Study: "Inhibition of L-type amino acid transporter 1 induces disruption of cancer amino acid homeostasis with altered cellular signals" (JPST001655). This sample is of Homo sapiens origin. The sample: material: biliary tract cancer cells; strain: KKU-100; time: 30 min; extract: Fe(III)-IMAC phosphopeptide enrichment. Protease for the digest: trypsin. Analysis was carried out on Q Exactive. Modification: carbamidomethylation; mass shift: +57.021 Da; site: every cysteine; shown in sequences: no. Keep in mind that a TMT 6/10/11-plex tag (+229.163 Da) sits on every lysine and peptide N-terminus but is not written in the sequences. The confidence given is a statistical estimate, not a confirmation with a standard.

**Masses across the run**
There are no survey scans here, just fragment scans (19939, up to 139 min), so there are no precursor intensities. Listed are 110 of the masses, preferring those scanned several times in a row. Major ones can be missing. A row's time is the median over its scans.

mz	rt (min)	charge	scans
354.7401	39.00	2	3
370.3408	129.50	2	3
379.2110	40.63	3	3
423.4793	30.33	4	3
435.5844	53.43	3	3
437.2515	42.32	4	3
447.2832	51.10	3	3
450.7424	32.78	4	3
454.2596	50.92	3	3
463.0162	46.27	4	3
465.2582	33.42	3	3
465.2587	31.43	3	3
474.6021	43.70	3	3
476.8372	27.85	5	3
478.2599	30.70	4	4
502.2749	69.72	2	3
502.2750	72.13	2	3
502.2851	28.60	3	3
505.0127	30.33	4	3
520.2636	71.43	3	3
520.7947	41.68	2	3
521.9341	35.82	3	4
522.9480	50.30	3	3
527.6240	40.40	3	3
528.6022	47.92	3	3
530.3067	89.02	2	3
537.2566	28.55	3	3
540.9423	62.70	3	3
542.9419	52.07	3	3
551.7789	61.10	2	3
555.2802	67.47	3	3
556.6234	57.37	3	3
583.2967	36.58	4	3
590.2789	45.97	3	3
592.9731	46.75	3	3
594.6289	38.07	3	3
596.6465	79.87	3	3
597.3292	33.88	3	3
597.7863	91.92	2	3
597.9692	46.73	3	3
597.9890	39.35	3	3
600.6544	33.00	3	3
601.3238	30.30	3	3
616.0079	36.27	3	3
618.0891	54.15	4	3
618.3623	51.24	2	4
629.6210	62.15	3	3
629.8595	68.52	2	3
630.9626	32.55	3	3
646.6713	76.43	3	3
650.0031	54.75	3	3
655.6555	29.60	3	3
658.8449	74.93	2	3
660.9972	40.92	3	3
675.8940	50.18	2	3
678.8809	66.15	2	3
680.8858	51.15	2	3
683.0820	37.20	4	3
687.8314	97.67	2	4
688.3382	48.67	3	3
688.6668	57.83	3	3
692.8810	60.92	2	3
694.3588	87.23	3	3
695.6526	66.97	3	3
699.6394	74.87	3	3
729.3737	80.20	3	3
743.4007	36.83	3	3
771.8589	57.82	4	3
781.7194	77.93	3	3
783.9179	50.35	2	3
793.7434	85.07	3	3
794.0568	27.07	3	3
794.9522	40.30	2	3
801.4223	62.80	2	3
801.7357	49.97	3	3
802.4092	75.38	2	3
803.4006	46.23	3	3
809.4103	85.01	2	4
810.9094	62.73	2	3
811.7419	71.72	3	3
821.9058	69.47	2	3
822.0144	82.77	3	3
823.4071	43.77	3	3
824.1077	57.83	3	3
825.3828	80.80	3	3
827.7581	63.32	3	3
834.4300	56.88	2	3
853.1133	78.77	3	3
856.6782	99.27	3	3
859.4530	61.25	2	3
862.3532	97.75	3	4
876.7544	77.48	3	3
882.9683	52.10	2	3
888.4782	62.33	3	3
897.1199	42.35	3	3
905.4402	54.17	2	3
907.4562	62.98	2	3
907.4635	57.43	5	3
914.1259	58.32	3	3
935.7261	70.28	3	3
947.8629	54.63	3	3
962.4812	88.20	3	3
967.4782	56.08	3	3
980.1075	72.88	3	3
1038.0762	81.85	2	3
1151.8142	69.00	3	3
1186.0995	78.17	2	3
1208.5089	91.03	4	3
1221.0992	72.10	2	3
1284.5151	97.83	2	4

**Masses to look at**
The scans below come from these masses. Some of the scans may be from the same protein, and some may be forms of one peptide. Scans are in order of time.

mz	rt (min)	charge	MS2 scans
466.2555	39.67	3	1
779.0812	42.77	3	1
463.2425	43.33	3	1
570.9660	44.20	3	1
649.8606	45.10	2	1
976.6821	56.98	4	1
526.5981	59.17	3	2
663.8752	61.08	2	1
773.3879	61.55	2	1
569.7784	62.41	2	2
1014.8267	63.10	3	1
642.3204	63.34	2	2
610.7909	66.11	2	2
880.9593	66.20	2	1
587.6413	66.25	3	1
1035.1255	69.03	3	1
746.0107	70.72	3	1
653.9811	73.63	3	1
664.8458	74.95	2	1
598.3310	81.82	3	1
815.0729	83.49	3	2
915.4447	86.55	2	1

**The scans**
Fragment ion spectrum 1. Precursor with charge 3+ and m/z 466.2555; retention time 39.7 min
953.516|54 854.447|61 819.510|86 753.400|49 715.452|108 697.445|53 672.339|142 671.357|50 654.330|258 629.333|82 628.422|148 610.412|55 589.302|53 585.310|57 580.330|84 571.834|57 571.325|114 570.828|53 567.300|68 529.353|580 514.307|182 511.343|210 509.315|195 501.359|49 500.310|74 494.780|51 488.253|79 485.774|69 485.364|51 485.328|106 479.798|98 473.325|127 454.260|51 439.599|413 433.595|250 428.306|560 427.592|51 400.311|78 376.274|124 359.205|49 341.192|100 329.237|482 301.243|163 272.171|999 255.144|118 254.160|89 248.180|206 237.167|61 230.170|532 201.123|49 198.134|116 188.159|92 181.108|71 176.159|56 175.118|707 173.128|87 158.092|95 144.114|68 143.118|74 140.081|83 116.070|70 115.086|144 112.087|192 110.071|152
Sequences that fit:
- VVTVSSRS(ph)PR, 95%
Protein: Protein cramped-like (CRAMP1, Q96RY5)
Interpreted peaks:
m/z 175.118: y1
m/z 272.171: y2
m/z 329.237: b1
m/z 428.306: b2
m/z 529.353: b3
m/z 628.422: b4
m/z 715.452: b5
m/z 479.798: b7^2
m/z 158.092: y1-NH3
m/z 254.160: y2-H2O
m/z 255.144: y2-NH3
m/z 341.192: y3-H3PO4
m/z 671.357: y6-H3PO4
m/z 485.774: y9-H3PO4^2
m/z 511.343: b3-H2O
m/z 610.412: b4-H2O
m/z 697.445: b5-H2O
m/z 514.307: b8-H3PO4^2
m/z 301.243: a1
m/z 400.311: a2
m/z 501.359: a3
m/z 433.595: precursor-H3PO4^3
m/z 173.128: int(VT-CO)
m/z 201.123: int(VT)
m/z 112.087: R-NH3 immonium
m/z 230.170: cleaved tag

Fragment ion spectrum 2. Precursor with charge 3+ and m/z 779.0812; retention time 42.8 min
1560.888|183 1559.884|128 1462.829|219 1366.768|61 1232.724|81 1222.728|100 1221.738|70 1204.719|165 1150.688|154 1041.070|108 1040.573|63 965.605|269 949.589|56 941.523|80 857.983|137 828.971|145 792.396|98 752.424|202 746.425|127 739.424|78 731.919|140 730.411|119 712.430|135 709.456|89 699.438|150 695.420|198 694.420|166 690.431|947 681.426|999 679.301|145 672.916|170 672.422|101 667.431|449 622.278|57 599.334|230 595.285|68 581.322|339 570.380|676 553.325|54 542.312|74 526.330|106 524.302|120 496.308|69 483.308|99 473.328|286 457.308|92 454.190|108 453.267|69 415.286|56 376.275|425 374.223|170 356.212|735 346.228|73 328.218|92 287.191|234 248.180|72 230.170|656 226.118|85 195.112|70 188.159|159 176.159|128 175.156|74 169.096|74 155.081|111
Sequences that fit:
- GS(ph)PAGPPPSQGQPAARPPK, 99%
Protein: Protein cramped-like (CRAMP1, Q96RY5)
Interpreted peaks:
m/z 376.275: y1
m/z 473.328: y2
m/z 570.380: y3
m/z 965.605: y7
m/z 483.308: y7^2
m/z 1150.688: y9
m/z 1462.829: y12
m/z 731.919: y12^2
m/z 1559.884: y13
m/z 828.971: y14^2
m/z 941.523: y17^2
m/z 287.191: b1
m/z 454.190: b2
m/z 622.278: b4
m/z 679.301: b5
m/z 709.456: y4-NH3
m/z 356.212: b2-H3PO4
m/z 453.267: b3-H3PO4
m/z 524.302: b4-H3PO4
m/z 581.322: b5-H3PO4
m/z 746.425: precursor-H3PO4^3
m/z 226.118: int(PAG)
m/z 595.285: int(PPSQGQ)
m/z 230.170: cleaved tag
m/z 1560.888: y13 isotope

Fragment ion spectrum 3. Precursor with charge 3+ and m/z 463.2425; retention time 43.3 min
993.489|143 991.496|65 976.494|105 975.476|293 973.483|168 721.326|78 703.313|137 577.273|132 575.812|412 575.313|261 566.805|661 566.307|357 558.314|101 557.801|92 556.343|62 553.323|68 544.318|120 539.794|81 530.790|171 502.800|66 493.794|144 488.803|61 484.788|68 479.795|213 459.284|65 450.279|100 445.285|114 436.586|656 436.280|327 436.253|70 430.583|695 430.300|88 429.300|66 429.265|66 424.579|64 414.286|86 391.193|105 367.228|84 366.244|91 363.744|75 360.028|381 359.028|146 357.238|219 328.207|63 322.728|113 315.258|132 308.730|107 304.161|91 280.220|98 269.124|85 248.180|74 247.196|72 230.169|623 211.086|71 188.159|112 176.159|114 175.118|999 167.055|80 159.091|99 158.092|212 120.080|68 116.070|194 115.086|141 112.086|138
Sequences that fit:
- KGS(ph)WSER, 99%
Protein: Dedicator of cytokinesis protein 7 (DOCK7, Q96N67)
Interpreted peaks:
m/z 175.118: y1
m/z 304.161: y2
m/z 391.193: y3
m/z 577.273: y4
m/z 322.728: b2^2
m/z 158.092: y1-NH3
m/z 703.313: y6-H3PO4
m/z 357.238: b3-H3PO4^2
m/z 450.279: b4-H3PO4^2
m/z 493.794: b5-H3PO4^2
m/z 558.314: b6-H3PO4^2
m/z 430.583: precursor-H3PO4^3
m/z 112.086: R-NH3 immonium
m/z 159.091: W immonium
m/z 230.169: cleaved tag

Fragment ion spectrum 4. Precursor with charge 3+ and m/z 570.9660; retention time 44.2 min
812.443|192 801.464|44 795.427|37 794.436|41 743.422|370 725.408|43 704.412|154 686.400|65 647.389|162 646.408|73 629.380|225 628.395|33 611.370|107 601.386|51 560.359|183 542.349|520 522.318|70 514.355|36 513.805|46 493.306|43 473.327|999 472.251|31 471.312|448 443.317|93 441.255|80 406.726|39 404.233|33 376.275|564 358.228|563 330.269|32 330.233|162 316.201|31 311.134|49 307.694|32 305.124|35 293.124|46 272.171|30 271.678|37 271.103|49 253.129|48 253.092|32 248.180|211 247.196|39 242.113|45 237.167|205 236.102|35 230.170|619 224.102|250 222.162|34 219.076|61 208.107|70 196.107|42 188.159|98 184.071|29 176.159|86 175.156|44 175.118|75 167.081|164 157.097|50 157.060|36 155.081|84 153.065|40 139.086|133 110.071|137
Sequences that fit:
- QIASNS(ph)PGSSPK, 99%
Protein: Protein TANC1 (TANC1, Q9C0D5)
Interpreted peaks:
m/z 376.275: y1
m/z 473.327: y2
m/z 237.167: y2^2
m/z 560.359: y3
m/z 647.389: y4
m/z 704.412: y5
m/z 801.464: y6
m/z 358.228: b1
m/z 471.312: b2
m/z 542.349: b3
m/z 629.380: b4
m/z 743.422: b5
m/z 271.678: y3-H2O^2
m/z 272.171: y3-NH3^2
m/z 686.400: y5-H2O
m/z 611.370: b4-H2O
m/z 725.408: b5-H2O
m/z 812.443: b6-H3PO4
m/z 330.233: a1
m/z 443.317: a2
m/z 514.355: a3
m/z 601.386: a4
m/z 155.081: int(PG)
m/z 224.102: int(PGS-H2O)
m/z 242.113: int(PGS)
m/z 230.170: cleaved tag

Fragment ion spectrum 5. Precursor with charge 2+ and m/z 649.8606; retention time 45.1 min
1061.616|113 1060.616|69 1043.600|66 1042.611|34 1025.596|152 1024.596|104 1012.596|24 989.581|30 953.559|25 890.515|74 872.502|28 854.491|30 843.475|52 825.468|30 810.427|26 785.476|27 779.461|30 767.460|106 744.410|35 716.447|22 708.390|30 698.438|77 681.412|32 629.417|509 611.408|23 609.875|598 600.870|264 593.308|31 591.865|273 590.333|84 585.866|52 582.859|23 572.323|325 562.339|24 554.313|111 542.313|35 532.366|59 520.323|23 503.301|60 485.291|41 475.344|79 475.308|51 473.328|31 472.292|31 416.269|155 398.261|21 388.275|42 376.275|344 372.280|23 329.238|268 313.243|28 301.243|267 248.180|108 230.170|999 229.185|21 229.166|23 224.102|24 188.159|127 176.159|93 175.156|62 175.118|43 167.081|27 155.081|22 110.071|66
Sequences that fit:
- VSSS(ph)PGVK, 95%
Protein: ETS-related transcription factor Elf-1 (ELF1, P32519)
Interpreted peaks:
m/z 376.275: y1
m/z 475.344: y2
m/z 532.366: y3
m/z 629.417: y4
m/z 329.238: b1
m/z 416.269: b2
m/z 503.301: b3
m/z 611.408: y4-H2O
m/z 698.438: y5-H3PO4
m/z 785.476: y6-H3PO4
m/z 872.502: y7-H3PO4
m/z 398.261: b2-H2O
m/z 485.291: b3-H2O
m/z 572.323: b4-H3PO4
m/z 825.468: b7-H3PO4
m/z 301.243: a1
m/z 388.275: a2
m/z 475.308: a3
m/z 600.870: precursor-H3PO4^2
m/z 230.170: cleaved tag

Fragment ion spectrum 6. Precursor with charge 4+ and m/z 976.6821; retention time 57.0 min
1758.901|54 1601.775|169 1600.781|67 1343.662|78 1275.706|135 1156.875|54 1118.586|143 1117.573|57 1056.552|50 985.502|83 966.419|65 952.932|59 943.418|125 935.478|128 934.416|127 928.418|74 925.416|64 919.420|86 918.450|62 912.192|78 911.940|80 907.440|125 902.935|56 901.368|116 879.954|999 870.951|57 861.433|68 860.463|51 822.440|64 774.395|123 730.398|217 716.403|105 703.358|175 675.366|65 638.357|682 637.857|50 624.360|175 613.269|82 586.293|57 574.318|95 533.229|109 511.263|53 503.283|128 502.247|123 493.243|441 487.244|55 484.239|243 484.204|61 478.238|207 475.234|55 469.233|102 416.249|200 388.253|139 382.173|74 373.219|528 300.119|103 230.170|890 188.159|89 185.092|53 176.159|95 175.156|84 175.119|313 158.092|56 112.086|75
Sequences that fit:
- WSAEASGKPSPSDPGS(ph)GTATM(ox)MNSSSRGSS(ph)PTR at M+1, 25%
- WSAEASGKPSPSDPGSGTAT(ph)M(ox)MNSSSRGSS(ph)PTR at M+1, 15%
- WSAEASGKPSPSDPGSGT(ph)ATM(ox)MNSSSRGSS(ph)PTR at M+1, 15%
- WSAEASGKPSPSDPGSGTATM(ox)MNSSS(ph)RGSS(ph)PTR at M+1, 5%
Too few site-determining ions to place the modification firmly.
Protein: Transport and Golgi organization protein 1 homolog (MIA3, Q5JRA6), if the peptide is right
Interpreted peaks for the first candidate:
m/z 175.119: y1
m/z 373.219: y3
m/z 416.249: b1
m/z 503.283: b2
m/z 574.318: b3
m/z 703.358: b4
m/z 774.395: b5
m/z 861.433: b6
m/z 918.450: b7
m/z 1275.706: b8
m/z 638.357: b8^2
m/z 730.398: b10^2
m/z 822.440: b12^2
m/z 1758.901: b13
m/z 879.954: b13^2
m/z 158.092: y1-NH3
m/z 586.293: y6-H3PO4
m/z 502.247: y10-H3PO4^2
m/z 870.951: b13-H2O^2
m/z 388.253: a1
m/z 675.366: a4
m/z 185.092: int(PS)
m/z 300.119: int(PSD)
m/z 484.204: int(PSPSD)
m/z 112.086: R-NH3 immonium
m/z 230.170: cleaved tag

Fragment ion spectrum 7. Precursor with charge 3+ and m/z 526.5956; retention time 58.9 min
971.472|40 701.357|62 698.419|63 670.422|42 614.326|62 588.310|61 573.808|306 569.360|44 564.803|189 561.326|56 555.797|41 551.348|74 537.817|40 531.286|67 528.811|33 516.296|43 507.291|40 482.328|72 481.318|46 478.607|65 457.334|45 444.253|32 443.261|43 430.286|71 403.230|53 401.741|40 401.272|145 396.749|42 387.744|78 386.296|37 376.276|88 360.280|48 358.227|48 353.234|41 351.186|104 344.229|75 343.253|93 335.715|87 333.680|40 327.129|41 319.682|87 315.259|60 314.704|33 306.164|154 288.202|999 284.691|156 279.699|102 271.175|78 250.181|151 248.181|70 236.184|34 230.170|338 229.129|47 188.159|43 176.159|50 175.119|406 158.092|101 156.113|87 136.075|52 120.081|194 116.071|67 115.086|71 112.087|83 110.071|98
Sequences that fit:
- LRS(ph)FSM(ox)QDLR, 98%
Protein: Receptor expression-enhancing protein 4 (REEP4, Q9H6H4)
Interpreted peaks:
m/z 175.119: y1
m/z 288.202: y2
m/z 403.230: y3
m/z 531.286: y4
m/z 343.253: b1
m/z 250.181: b2^2
m/z 333.680: b3^2
m/z 158.092: y1-NH3
m/z 271.175: y2-NH3
m/z 614.326: y5-CH4SO
m/z 701.357: y6-CH4SO
m/z 482.328: b2-NH3
m/z 284.691: b3-H3PO4^2
m/z 358.227: b4-H3PO4^2
m/z 401.741: b5-H3PO4^2
m/z 315.259: a1
m/z 112.087: R-NH3 immonium
m/z 120.081: F immonium
m/z 230.170: cleaved tag

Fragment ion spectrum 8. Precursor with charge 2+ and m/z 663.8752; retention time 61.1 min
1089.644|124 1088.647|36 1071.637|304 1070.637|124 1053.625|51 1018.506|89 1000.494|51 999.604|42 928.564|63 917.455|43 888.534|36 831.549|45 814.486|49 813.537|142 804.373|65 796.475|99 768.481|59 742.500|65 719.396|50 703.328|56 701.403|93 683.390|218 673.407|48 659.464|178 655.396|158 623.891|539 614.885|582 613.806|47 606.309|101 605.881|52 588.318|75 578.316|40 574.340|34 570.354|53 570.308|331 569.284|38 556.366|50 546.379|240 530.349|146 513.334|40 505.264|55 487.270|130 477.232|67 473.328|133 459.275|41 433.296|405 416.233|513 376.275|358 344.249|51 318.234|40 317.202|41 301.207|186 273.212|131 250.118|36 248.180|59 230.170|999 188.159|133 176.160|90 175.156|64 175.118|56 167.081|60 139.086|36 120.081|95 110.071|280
Sequences that fit:
- ADAT(ph)LIGK, 99%
Protein: Protein TANC1 (TANC1, Q9C0D5)
Interpreted peaks:
m/z 376.275: y1
m/z 433.296: y2
m/z 546.379: y3
m/z 659.464: y4
m/z 301.207: b1
m/z 416.233: b2
m/z 487.270: b3
m/z 742.500: y5-H3PO4
m/z 813.537: y6-H3PO4
m/z 928.564: y7-H3PO4
m/z 505.264: y7-NH3^2
m/z 570.308: b4-H3PO4
m/z 683.390: b5-H3PO4
m/z 796.475: b6-H3PO4
m/z 273.212: a1
m/z 459.275: a3
m/z 614.885: precursor-H3PO4^2
m/z 230.170: cleaved tag

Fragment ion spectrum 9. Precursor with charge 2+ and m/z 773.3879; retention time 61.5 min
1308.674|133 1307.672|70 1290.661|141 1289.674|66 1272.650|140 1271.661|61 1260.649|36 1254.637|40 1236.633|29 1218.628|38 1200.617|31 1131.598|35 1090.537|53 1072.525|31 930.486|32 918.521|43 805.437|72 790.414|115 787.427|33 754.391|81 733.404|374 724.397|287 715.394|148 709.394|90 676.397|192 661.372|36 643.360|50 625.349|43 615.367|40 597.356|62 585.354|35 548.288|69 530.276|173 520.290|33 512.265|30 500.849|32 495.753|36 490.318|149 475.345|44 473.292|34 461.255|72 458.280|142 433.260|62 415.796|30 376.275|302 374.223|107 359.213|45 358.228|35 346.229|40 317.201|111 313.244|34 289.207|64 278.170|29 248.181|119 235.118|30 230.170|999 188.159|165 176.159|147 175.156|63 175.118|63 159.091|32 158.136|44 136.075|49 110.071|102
Sequences that fit:
- SGSS(ph)LEWNK, 98%
Protein: Protein TANC1 (TANC1, Q9C0D5)
Interpreted peaks:
m/z 376.275: y1
m/z 490.318: y2
m/z 676.397: y3
m/z 805.437: y4
m/z 918.521: y5
m/z 317.201: b1
m/z 374.223: b2
m/z 461.255: b3
m/z 473.292: y2-NH3
m/z 787.427: y4-H2O
m/z 1131.598: y8-H3PO4
m/z 530.276: b4-H3PO4
m/z 643.360: b5-H3PO4
m/z 1072.525: b8-H3PO4
m/z 289.207: a1
m/z 346.229: a2
m/z 433.260: a3
m/z 724.397: precursor-H3PO4^2
m/z 159.091: W immonium
m/z 230.170: cleaved tag

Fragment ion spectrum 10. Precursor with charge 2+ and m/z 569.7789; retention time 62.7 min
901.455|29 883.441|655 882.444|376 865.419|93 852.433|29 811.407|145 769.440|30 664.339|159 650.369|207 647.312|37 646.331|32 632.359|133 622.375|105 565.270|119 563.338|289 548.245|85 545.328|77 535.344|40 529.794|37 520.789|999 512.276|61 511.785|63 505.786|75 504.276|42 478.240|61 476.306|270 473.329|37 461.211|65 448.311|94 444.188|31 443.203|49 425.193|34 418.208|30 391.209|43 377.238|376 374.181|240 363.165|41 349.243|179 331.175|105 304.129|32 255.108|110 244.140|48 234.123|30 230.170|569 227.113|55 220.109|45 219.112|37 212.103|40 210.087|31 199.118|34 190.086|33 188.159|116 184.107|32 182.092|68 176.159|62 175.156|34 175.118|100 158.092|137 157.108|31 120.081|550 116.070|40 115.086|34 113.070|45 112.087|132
Sequences that fit:
- FVSSFS(ph)R, 99%
Protein: Pleckstrin homology domain-containing family G member 3 (PLEKHG3, A1L390)
Interpreted peaks:
m/z 175.118: y1
m/z 377.238: b1
m/z 476.306: b2
m/z 563.338: b3
m/z 650.369: b4
m/z 157.108: y1-H2O
m/z 158.092: y1-NH3
m/z 244.140: y2-H3PO4
m/z 391.209: y3-H3PO4
m/z 478.240: y4-H3PO4
m/z 565.270: y5-H3PO4
m/z 664.339: y6-H3PO4
m/z 545.328: b3-H2O
m/z 632.359: b4-H2O
m/z 349.243: a1
m/z 448.311: a2
m/z 535.344: a3
m/z 622.375: a4
m/z 520.789: precursor-H3PO4^2
m/z 112.087: R-NH3 immonium
m/z 120.081: F immonium
m/z 230.170: cleaved tag

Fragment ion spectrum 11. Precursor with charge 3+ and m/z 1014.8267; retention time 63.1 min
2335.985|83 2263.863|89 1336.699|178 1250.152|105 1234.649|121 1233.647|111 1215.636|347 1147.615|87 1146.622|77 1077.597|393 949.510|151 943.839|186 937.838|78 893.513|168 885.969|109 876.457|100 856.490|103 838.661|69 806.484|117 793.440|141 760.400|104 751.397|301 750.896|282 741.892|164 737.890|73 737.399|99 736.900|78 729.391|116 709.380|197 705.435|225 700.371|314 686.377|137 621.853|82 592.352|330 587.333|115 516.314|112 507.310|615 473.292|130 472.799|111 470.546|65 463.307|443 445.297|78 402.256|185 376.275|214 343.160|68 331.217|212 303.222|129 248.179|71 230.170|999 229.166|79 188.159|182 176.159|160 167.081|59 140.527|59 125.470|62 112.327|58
Sequences that fit:
- TAANKS(ph)PCETISS(ph)PSSTLESK, 85%
- TAANKSPCET(ph)ISS(ph)PSSTLESK, 5%
Too few site-determining ions to place the modification firmly.
Protein: Protein TANC1 (TANC1, Q9C0D5)
Interpreted peaks for the first candidate:
m/z 376.275: y1
m/z 463.307: y2
m/z 592.352: y3
m/z 705.435: y4
m/z 806.484: y5
m/z 893.513: y6
m/z 1077.597: y8
m/z 331.217: b1
m/z 402.256: b2
m/z 473.292: b3
m/z 587.333: b4
m/z 472.799: b5^2
m/z 1146.622: y9-H3PO4
m/z 1233.647: y10-H3PO4
m/z 507.310: b6-H3PO4^2
m/z 700.371: b9-H3PO4^2
m/z 750.896: b10-H3PO4^2
m/z 303.222: a1
m/z 445.297: a3
m/z 230.170: cleaved tag
m/z 751.397: b10-H3PO4^2 isotope
m/z 1234.649: y10-H3PO4 isotope

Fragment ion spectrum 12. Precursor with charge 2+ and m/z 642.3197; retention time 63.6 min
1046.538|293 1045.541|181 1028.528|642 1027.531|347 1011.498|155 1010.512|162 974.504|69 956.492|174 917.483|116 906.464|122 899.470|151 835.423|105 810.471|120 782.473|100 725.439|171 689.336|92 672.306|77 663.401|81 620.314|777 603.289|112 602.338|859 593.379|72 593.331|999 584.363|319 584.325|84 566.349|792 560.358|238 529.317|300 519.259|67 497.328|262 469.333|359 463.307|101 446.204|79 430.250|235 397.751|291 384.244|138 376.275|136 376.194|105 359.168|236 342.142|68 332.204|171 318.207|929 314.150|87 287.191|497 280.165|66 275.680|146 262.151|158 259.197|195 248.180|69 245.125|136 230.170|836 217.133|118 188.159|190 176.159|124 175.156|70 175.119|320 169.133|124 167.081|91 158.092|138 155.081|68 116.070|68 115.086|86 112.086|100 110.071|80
Sequences that fit:
- GPLS(ph)PFNSR, 99%
Protein: Pleckstrin homology domain-containing family G member 3 (PLEKHG3, A1L390)
Interpreted peaks:
m/z 175.119: y1
m/z 262.151: y2
m/z 376.194: y3
m/z 620.314: y5
m/z 287.191: b1
m/z 384.244: b2
m/z 497.328: b3
m/z 158.092: y1-NH3
m/z 245.125: y2-NH3
m/z 359.168: y3-NH3
m/z 603.289: y5-NH3
m/z 689.336: y6-H3PO4
m/z 899.470: y8-H3PO4
m/z 566.349: b4-H3PO4
m/z 663.401: b5-H3PO4
m/z 810.471: b6-H3PO4
m/z 259.197: a1
m/z 469.333: a3
m/z 593.331: precursor-H3PO4^2
m/z 446.204: int(PFNS)
m/z 112.086: R-NH3 immonium
m/z 230.170: cleaved tag

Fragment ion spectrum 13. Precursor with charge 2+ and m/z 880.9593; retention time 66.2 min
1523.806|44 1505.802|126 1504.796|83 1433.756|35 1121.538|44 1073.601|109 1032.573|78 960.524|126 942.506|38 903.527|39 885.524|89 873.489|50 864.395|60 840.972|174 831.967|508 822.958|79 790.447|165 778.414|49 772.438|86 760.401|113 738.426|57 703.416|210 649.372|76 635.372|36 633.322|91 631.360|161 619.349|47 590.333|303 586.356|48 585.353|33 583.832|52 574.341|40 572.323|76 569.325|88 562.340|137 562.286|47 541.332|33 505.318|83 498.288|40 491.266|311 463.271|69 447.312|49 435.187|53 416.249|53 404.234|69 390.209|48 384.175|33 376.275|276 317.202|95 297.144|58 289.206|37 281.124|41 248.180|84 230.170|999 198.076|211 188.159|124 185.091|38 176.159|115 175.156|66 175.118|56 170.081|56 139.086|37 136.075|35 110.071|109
Sequences that fit:
- SSSVLSLEGS(ph)EK, 99%
Protein: Pleckstrin homology domain-containing family G member 3 (PLEKHG3, A1L390)
Interpreted peaks:
m/z 376.275: y1
m/z 505.318: y2
m/z 317.202: b1
m/z 404.234: b2
m/z 491.266: b3
m/z 590.333: b4
m/z 703.416: b5
m/z 790.447: b6
m/z 903.527: b7
m/z 1032.573: b8
m/z 574.341: y3-H3PO4
m/z 631.360: y4-H3PO4
m/z 760.401: y5-H3PO4
m/z 873.489: y6-H3PO4
m/z 960.524: y7-H3PO4
m/z 1073.601: y8-H3PO4
m/z 572.323: b4-H2O
m/z 772.438: b6-H2O
m/z 885.524: b7-H2O
m/z 289.206: a1
m/z 463.271: a3
m/z 562.340: a4
m/z 831.967: precursor-H3PO4^2
m/z 230.170: cleaved tag

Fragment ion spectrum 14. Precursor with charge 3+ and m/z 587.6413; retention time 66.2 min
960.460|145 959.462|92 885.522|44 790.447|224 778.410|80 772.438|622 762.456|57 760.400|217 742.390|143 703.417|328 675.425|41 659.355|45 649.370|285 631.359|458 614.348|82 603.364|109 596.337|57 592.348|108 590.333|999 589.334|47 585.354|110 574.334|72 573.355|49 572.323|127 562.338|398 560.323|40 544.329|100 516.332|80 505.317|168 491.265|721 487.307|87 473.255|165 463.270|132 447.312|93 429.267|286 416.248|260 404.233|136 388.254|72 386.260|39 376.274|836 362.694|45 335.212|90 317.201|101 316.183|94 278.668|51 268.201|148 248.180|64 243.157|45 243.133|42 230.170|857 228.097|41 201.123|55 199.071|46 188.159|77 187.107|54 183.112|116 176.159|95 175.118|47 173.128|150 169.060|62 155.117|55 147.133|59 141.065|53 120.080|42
The same neutral mass as scan 13, in a different charge state and at about the same time. A modification may sit on another residue here, which would move the fragments between the two sites. The peaks in common include that scan's b1, b2, b3, b4, b5, y1 and y2.
Sequences that fit:
- SSSVLS(ph)LEGSEK, 65%
- SSSVLSLEGS(ph)EK, 30%
Too few site-determining ions to place the modification firmly.
Protein: Pleckstrin homology domain-containing family G member 3 (PLEKHG3, A1L390)
Interpreted peaks for the first candidate:
m/z 376.274: y1
m/z 505.317: y2
m/z 592.348: y3
m/z 649.370: y4
m/z 778.410: y5
m/z 317.201: b1
m/z 404.233: b2
m/z 491.265: b3
m/z 590.333: b4
m/z 703.417: b5
m/z 487.307: y2-H2O
m/z 574.334: y3-H2O
m/z 631.359: y4-H2O
m/z 316.183: y4-H2O^2
m/z 760.400: y5-H2O
m/z 473.255: b3-H2O
m/z 572.323: b4-H2O
m/z 772.438: b6-H3PO4
m/z 885.522: b7-H3PO4
m/z 463.270: a3
m/z 562.338: a4
m/z 675.425: a5
m/z 187.107: int(SV)
m/z 243.133: int(LE)
m/z 230.170: cleaved tag

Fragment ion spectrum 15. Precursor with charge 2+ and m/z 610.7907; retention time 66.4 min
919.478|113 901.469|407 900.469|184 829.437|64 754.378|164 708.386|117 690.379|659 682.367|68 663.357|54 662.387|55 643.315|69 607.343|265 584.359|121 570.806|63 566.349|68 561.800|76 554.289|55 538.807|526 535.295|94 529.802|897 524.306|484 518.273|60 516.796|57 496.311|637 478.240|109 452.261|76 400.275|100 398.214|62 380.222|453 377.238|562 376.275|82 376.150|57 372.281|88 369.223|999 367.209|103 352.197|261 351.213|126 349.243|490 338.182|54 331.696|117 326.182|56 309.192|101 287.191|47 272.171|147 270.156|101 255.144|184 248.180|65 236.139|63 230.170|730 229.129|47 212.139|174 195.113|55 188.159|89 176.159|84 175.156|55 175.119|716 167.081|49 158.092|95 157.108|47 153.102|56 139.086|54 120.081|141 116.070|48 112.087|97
Sequences that fit:
- FFM(ox)T(ph)PPR, 99%
Protein: Protein lin-9 homolog (LIN9, Q5TKA1)
Interpreted peaks:
m/z 175.119: y1
m/z 272.171: y2
m/z 369.223: y3
m/z 377.238: b1
m/z 524.306: b2
m/z 157.108: y1-H2O
m/z 158.092: y1-NH3
m/z 255.144: y2-NH3
m/z 351.213: y3-H2O
m/z 352.197: y3-NH3
m/z 452.261: y4-H3PO4
m/z 607.343: b3-CH4SO
m/z 754.378: b4-H3PO4
m/z 349.243: a1
m/z 496.311: a2
m/z 561.800: precursor-H3PO4^2
m/z 195.113: int(PP)
m/z 112.087: R-NH3 immonium
m/z 120.081: F immonium
m/z 230.170: cleaved tag

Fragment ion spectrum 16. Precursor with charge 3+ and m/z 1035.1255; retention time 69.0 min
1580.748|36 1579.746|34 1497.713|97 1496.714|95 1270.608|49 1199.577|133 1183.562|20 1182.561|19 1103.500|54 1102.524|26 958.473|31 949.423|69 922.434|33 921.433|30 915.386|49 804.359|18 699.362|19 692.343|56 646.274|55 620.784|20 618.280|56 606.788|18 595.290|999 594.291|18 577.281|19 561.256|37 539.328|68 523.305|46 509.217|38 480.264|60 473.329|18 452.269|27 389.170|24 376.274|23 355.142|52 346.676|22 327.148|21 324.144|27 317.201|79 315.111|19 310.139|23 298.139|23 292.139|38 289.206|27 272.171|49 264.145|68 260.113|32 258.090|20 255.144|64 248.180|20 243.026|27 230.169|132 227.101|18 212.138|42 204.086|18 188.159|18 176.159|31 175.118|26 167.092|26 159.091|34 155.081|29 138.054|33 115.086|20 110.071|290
Sequences that fit:
- SYDPPCPGHWT(ph)PEAPGSGTTCPGLPR, 99%
Protein: Nucleolar protein 3 (NOL3, O60936)
Interpreted peaks:
m/z 175.118: y1
m/z 272.171: y2
m/z 539.328: y5
m/z 699.362: y6
m/z 958.473: y9
m/z 1102.524: y11
m/z 1199.577: y12
m/z 1270.608: y13
m/z 1496.714: y15
m/z 317.201: b1
m/z 480.264: b2
m/z 595.290: b3
m/z 692.343: b4
m/z 949.423: b6
m/z 1103.500: b8
m/z 620.784: b9^2
m/z 255.144: y2-NH3
m/z 1182.561: y12-NH3
m/z 1579.746: y16-H3PO4
m/z 577.281: b3-H2O
m/z 289.206: a1
m/z 452.269: a2
m/z 921.433: a6
m/z 155.081: int(PG)
m/z 227.101: int(PE)
m/z 258.090: int(PC)
m/z 292.139: int(PGH)
m/z 298.139: int(PEA)
m/z 310.139: int(DPP)
m/z 315.111: int(CPG)
m/z 324.144: int(HW)
m/z 355.142: int(PPC)
m/z 509.217: int(PPCPG)
m/z 646.274: int(PPCPGH)
m/z 110.071: H immonium
m/z 159.091: W immonium
m/z 230.169: cleaved tag
m/z 922.434: a6 isotope
m/z 1183.562: y12-NH3 isotope
m/z 1497.713: y15 isotope
m/z 1580.748: y16-H3PO4 isotope

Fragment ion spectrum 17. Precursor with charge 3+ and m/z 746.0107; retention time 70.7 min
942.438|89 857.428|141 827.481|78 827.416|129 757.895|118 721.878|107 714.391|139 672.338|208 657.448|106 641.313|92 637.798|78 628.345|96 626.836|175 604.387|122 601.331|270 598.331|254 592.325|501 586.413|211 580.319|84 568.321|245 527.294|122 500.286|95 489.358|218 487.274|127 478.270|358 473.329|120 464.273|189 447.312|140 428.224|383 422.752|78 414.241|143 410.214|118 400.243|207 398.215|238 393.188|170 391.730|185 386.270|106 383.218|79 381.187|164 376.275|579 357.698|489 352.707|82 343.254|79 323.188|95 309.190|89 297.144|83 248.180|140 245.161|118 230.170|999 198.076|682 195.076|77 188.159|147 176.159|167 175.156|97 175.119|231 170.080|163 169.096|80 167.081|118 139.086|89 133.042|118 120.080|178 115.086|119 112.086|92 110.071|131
Sequences that fit:
- RMQS(ph)LQLDCVAVPSS(ph)R, 50%
- RMQS(ph)LQLDCVAVPS(ph)SR, 45%
Too few site-determining ions to place the modification firmly.
Protein: Receptor-interacting serine/threonine-protein kinase 1 (RIPK1, Q13546)
Interpreted peaks for the first candidate:
m/z 175.119: y1
m/z 386.270: b1
m/z 323.188: b3^2
m/z 641.313: b8^2
m/z 428.224: y4-H3PO4
m/z 527.294: y5-H3PO4
m/z 598.331: y6-H3PO4
m/z 857.428: y8-H3PO4
m/z 500.286: b2-NH3
m/z 628.345: b3-NH3
m/z 714.391: b4-H3PO4
m/z 357.698: b4-H3PO4^2
m/z 827.481: b5-H3PO4
m/z 414.241: b5-H3PO4^2
m/z 478.270: b6-H3PO4^2
m/z 592.325: b8-H3PO4^2
m/z 672.338: b9-H3PO4^2
m/z 721.878: b10-H3PO4^2
m/z 112.086: R-NH3 immonium
m/z 133.042: C(cam) immonium
m/z 230.170: cleaved tag

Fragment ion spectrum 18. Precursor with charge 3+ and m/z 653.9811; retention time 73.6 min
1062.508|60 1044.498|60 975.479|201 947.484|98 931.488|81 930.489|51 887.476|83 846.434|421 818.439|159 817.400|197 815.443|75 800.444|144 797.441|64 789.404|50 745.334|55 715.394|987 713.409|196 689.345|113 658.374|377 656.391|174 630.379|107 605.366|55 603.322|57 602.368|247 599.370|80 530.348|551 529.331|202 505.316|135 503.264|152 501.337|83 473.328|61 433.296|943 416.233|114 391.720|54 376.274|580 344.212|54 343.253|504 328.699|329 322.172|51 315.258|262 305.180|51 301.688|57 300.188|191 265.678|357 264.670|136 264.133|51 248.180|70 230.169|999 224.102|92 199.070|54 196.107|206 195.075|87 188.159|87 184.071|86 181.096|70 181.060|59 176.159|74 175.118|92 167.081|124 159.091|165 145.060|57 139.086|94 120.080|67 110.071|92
Sequences that fit:
- IWEGMESSGGS(ph)PGK, 99%
Protein: Pleckstrin homology domain-containing family G member 3 (PLEKHG3, A1L390)
Interpreted peaks:
m/z 376.274: y1
m/z 433.296: y2
m/z 530.348: y3
m/z 265.678: y3^2
m/z 343.253: b1
m/z 529.331: b2
m/z 658.374: b3
m/z 715.394: b4
m/z 846.434: b5
m/z 975.479: b6
m/z 1062.508: b7
m/z 599.370: y4-H3PO4
m/z 300.188: y4-H3PO4^2
m/z 656.391: y5-H3PO4
m/z 328.699: y5-H3PO4^2
m/z 713.409: y6-H3PO4
m/z 800.444: y7-H3PO4
m/z 887.476: y8-H3PO4
m/z 1044.498: b7-H2O
m/z 315.258: a1
m/z 501.337: a2
m/z 630.379: a3
m/z 818.439: a5
m/z 947.484: a6
m/z 145.060: int(SG)
m/z 159.091: W immonium
m/z 230.169: cleaved tag

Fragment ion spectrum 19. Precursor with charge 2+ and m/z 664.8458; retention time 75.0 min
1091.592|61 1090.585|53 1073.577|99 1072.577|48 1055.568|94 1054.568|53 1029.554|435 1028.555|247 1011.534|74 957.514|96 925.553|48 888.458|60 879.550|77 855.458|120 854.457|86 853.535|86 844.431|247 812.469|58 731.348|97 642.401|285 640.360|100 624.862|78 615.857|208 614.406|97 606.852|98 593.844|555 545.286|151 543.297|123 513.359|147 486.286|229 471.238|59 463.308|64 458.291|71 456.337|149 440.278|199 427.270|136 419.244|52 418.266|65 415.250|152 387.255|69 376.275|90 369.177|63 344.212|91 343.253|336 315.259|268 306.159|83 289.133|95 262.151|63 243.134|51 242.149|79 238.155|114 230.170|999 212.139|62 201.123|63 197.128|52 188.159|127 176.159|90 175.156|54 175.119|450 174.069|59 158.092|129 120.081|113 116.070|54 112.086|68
Sequences that fit:
- ILGETS(ph)LMR, 75%
- ILGET(ph)SLMR, 20%
Too few site-determining ions to place the modification firmly.
Protein: Serine/threonine-protein kinase Chk2 (CHEK2, O96017)
Interpreted peaks for the first candidate:
m/z 175.119: y1
m/z 306.159: y2
m/z 419.244: y3
m/z 343.253: b1
m/z 456.337: b2
m/z 513.359: b3
m/z 642.401: b4
m/z 158.092: y1-NH3
m/z 289.133: y2-NH3
m/z 888.458: y8-H3PO4
m/z 812.469: b6-H3PO4
m/z 925.553: b7-H3PO4
m/z 315.259: a1
m/z 614.406: a4
m/z 615.857: precursor-H3PO4^2
m/z 112.086: R-NH3 immonium
m/z 230.170: cleaved tag

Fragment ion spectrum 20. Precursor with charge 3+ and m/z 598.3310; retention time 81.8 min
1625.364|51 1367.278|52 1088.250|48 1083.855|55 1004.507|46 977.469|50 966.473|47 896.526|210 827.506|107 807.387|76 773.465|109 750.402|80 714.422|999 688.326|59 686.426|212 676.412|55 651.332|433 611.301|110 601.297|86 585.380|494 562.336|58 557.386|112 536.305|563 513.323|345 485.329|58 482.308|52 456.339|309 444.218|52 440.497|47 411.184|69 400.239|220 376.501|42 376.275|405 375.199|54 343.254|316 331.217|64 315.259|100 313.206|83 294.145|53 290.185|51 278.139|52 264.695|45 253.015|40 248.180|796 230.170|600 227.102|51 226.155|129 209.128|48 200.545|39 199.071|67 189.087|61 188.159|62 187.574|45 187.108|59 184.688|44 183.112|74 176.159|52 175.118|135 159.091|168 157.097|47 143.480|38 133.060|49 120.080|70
Sequences that fit:
- LIEEISEVDCK, 99%
Protein: Zinc finger protein 292 (ZNF292, O60281)
Interpreted peaks:
m/z 376.275: y1
m/z 536.305: y2
m/z 651.332: y3
m/z 750.402: y4
m/z 966.473: y6
m/z 343.254: b1
m/z 456.339: b2
m/z 585.380: b3
m/z 714.422: b4
m/z 827.506: b5
m/z 896.526: b6-H2O
m/z 315.259: a1
m/z 557.386: a3
m/z 686.426: a4
m/z 230.170: cleaved tag

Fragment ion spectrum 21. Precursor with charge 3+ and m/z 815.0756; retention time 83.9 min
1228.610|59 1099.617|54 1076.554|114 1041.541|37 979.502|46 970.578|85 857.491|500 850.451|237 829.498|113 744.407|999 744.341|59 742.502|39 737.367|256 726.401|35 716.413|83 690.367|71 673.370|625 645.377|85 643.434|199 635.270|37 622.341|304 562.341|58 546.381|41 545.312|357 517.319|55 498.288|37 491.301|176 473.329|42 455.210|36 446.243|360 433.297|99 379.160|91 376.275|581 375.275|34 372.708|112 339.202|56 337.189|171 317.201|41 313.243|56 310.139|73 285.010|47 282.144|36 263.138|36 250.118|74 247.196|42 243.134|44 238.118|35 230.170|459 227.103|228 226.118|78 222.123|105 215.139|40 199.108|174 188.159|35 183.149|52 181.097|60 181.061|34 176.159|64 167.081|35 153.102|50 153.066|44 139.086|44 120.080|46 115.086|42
Sequences that fit:
- SEVQAIIEST(ph)PELDMDK, 60%
- SEVQAIIES(ph)TPELDMDK, 35%
Too few site-determining ions to place the modification firmly.
Protein: C-Jun-amino-terminal kinase-interacting protein 4 (SPAG9, O60271)
Interpreted peaks for the first candidate:
m/z 376.275: y1
m/z 491.301: y2
m/z 622.341: y3
m/z 737.367: y4
m/z 850.451: y5
m/z 979.502: y6
m/z 1076.554: y7
m/z 317.201: b1
m/z 446.243: b2
m/z 545.312: b3
m/z 673.370: b4
m/z 744.407: b5
m/z 857.491: b6
m/z 970.578: b7
m/z 1099.617: b8
m/z 726.401: b5-H2O
m/z 517.319: a3
m/z 645.377: a4
m/z 716.413: a5
m/z 829.498: a6
m/z 199.108: int(PE-CO)
m/z 215.139: int(IE-CO)
m/z 227.103: int(PE)
m/z 243.134: int(IE)
m/z 455.210: int(PELD)
m/z 230.170: cleaved tag

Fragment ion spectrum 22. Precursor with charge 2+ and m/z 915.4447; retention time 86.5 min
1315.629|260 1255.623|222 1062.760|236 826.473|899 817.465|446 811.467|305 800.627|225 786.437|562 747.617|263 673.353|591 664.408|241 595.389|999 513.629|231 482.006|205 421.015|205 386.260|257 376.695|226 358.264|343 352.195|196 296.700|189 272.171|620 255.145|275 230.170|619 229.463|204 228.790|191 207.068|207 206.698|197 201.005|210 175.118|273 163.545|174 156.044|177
Sequences that fit:
- GVSMS(ph)LPSS(ph)PLLPR, 65%
- GVS(ph)MSLPSS(ph)PLLPR, 20%
- GVSMS(ph)LPS(ph)SPLLPR, 5%
- GVSMSLPS(ph)S(ph)PLLPR, 5%
Too few site-determining ions to place the modification firmly.
Protein: Protein TANC1 (TANC1, Q9C0D5)
Interpreted peaks for the first candidate:
m/z 175.118: y1
m/z 272.171: y2
m/z 595.389: y5
m/z 386.260: b2
m/z 255.145: y2-NH3
m/z 664.408: y6-H3PO4
m/z 673.353: b5-H3PO4
m/z 786.437: b6-H3PO4
m/z 358.264: a2
m/z 230.170: cleaved tag

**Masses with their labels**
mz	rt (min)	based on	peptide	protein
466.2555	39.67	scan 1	VVTVSSRS(ph)PR	CRAMP1
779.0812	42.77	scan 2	GS(ph)PAGPPPSQGQPAARPPK	CRAMP1
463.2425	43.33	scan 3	KGS(ph)WSER	DOCK7
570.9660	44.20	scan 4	QIASNS(ph)PGSSPK	TANC1
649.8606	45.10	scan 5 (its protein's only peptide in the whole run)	VSSS(ph)PGVK	ELF1 (rests on one peptide)
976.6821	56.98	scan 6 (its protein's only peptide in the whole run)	WSAEASGKPSPSDPGS(ph)GTATM(ox)MNSSSRGSS(ph)PTR at M+1 (only a guess)	MIA3, if the peptide is right (rests on one peptide)
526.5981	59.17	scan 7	LRS(ph)FSM(ox)QDLR	REEP4
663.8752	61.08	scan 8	ADAT(ph)LIGK	TANC1
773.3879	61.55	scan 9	SGSS(ph)LEWNK	TANC1
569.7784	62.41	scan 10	FVSSFS(ph)R	PLEKHG3
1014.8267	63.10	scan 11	TAANKS(ph)PCETISS(ph)PSSTLESK (site uncertain)	TANC1
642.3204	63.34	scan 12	GPLS(ph)PFNSR	PLEKHG3
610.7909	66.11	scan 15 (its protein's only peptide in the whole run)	FFM(ox)T(ph)PPR	LIN9 (rests on one peptide)
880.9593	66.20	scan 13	SSSVLSLEGS(ph)EK	PLEKHG3
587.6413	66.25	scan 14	SSSVLS(ph)LEGSEK (site uncertain)	PLEKHG3
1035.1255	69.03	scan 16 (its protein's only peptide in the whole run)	SYDPPCPGHWT(ph)PEAPGSGTTCPGLPR	NOL3 (rests on one peptide)
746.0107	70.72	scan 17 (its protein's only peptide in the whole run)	RMQS(ph)LQLDCVAVPSS(ph)R (site uncertain)	RIPK1 (rests on one peptide)
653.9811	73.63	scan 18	IWEGMESSGGS(ph)PGK	PLEKHG3
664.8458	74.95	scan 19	ILGETS(ph)LMR (site uncertain)	CHEK2
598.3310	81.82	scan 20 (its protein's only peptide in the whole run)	LIEEISEVDCK	ZNF292 (rests on one peptide)
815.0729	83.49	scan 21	SEVQAIIEST(ph)PELDMDK (site uncertain)	SPAG9
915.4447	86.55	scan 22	GVSMS(ph)LPSS(ph)PLLPR (site uncertain)	TANC1

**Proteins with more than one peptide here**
- Scans 1 and 2: 2 peptides of Protein cramped-like (CRAMP1, Q96RY5). These scans cover residues 644-662 and 772-781 of its 1269 residues.
- Scans 4, 8, 9, 11 and 22: 5 peptides of Protein TANC1 (TANC1, Q9C0D5). These scans cover residues 59-72, 202-222, 240-248, 439-450 and 684-691 of its 1861 residues.
- Scans 10, 12, 13, 14 and 18: 4 peptides of Pleckstrin homology domain-containing family G member 3 (PLEKHG3, A1L390). These scans cover residues 73-81, 609-615, 638-649 and 817-830 of its 1219 residues.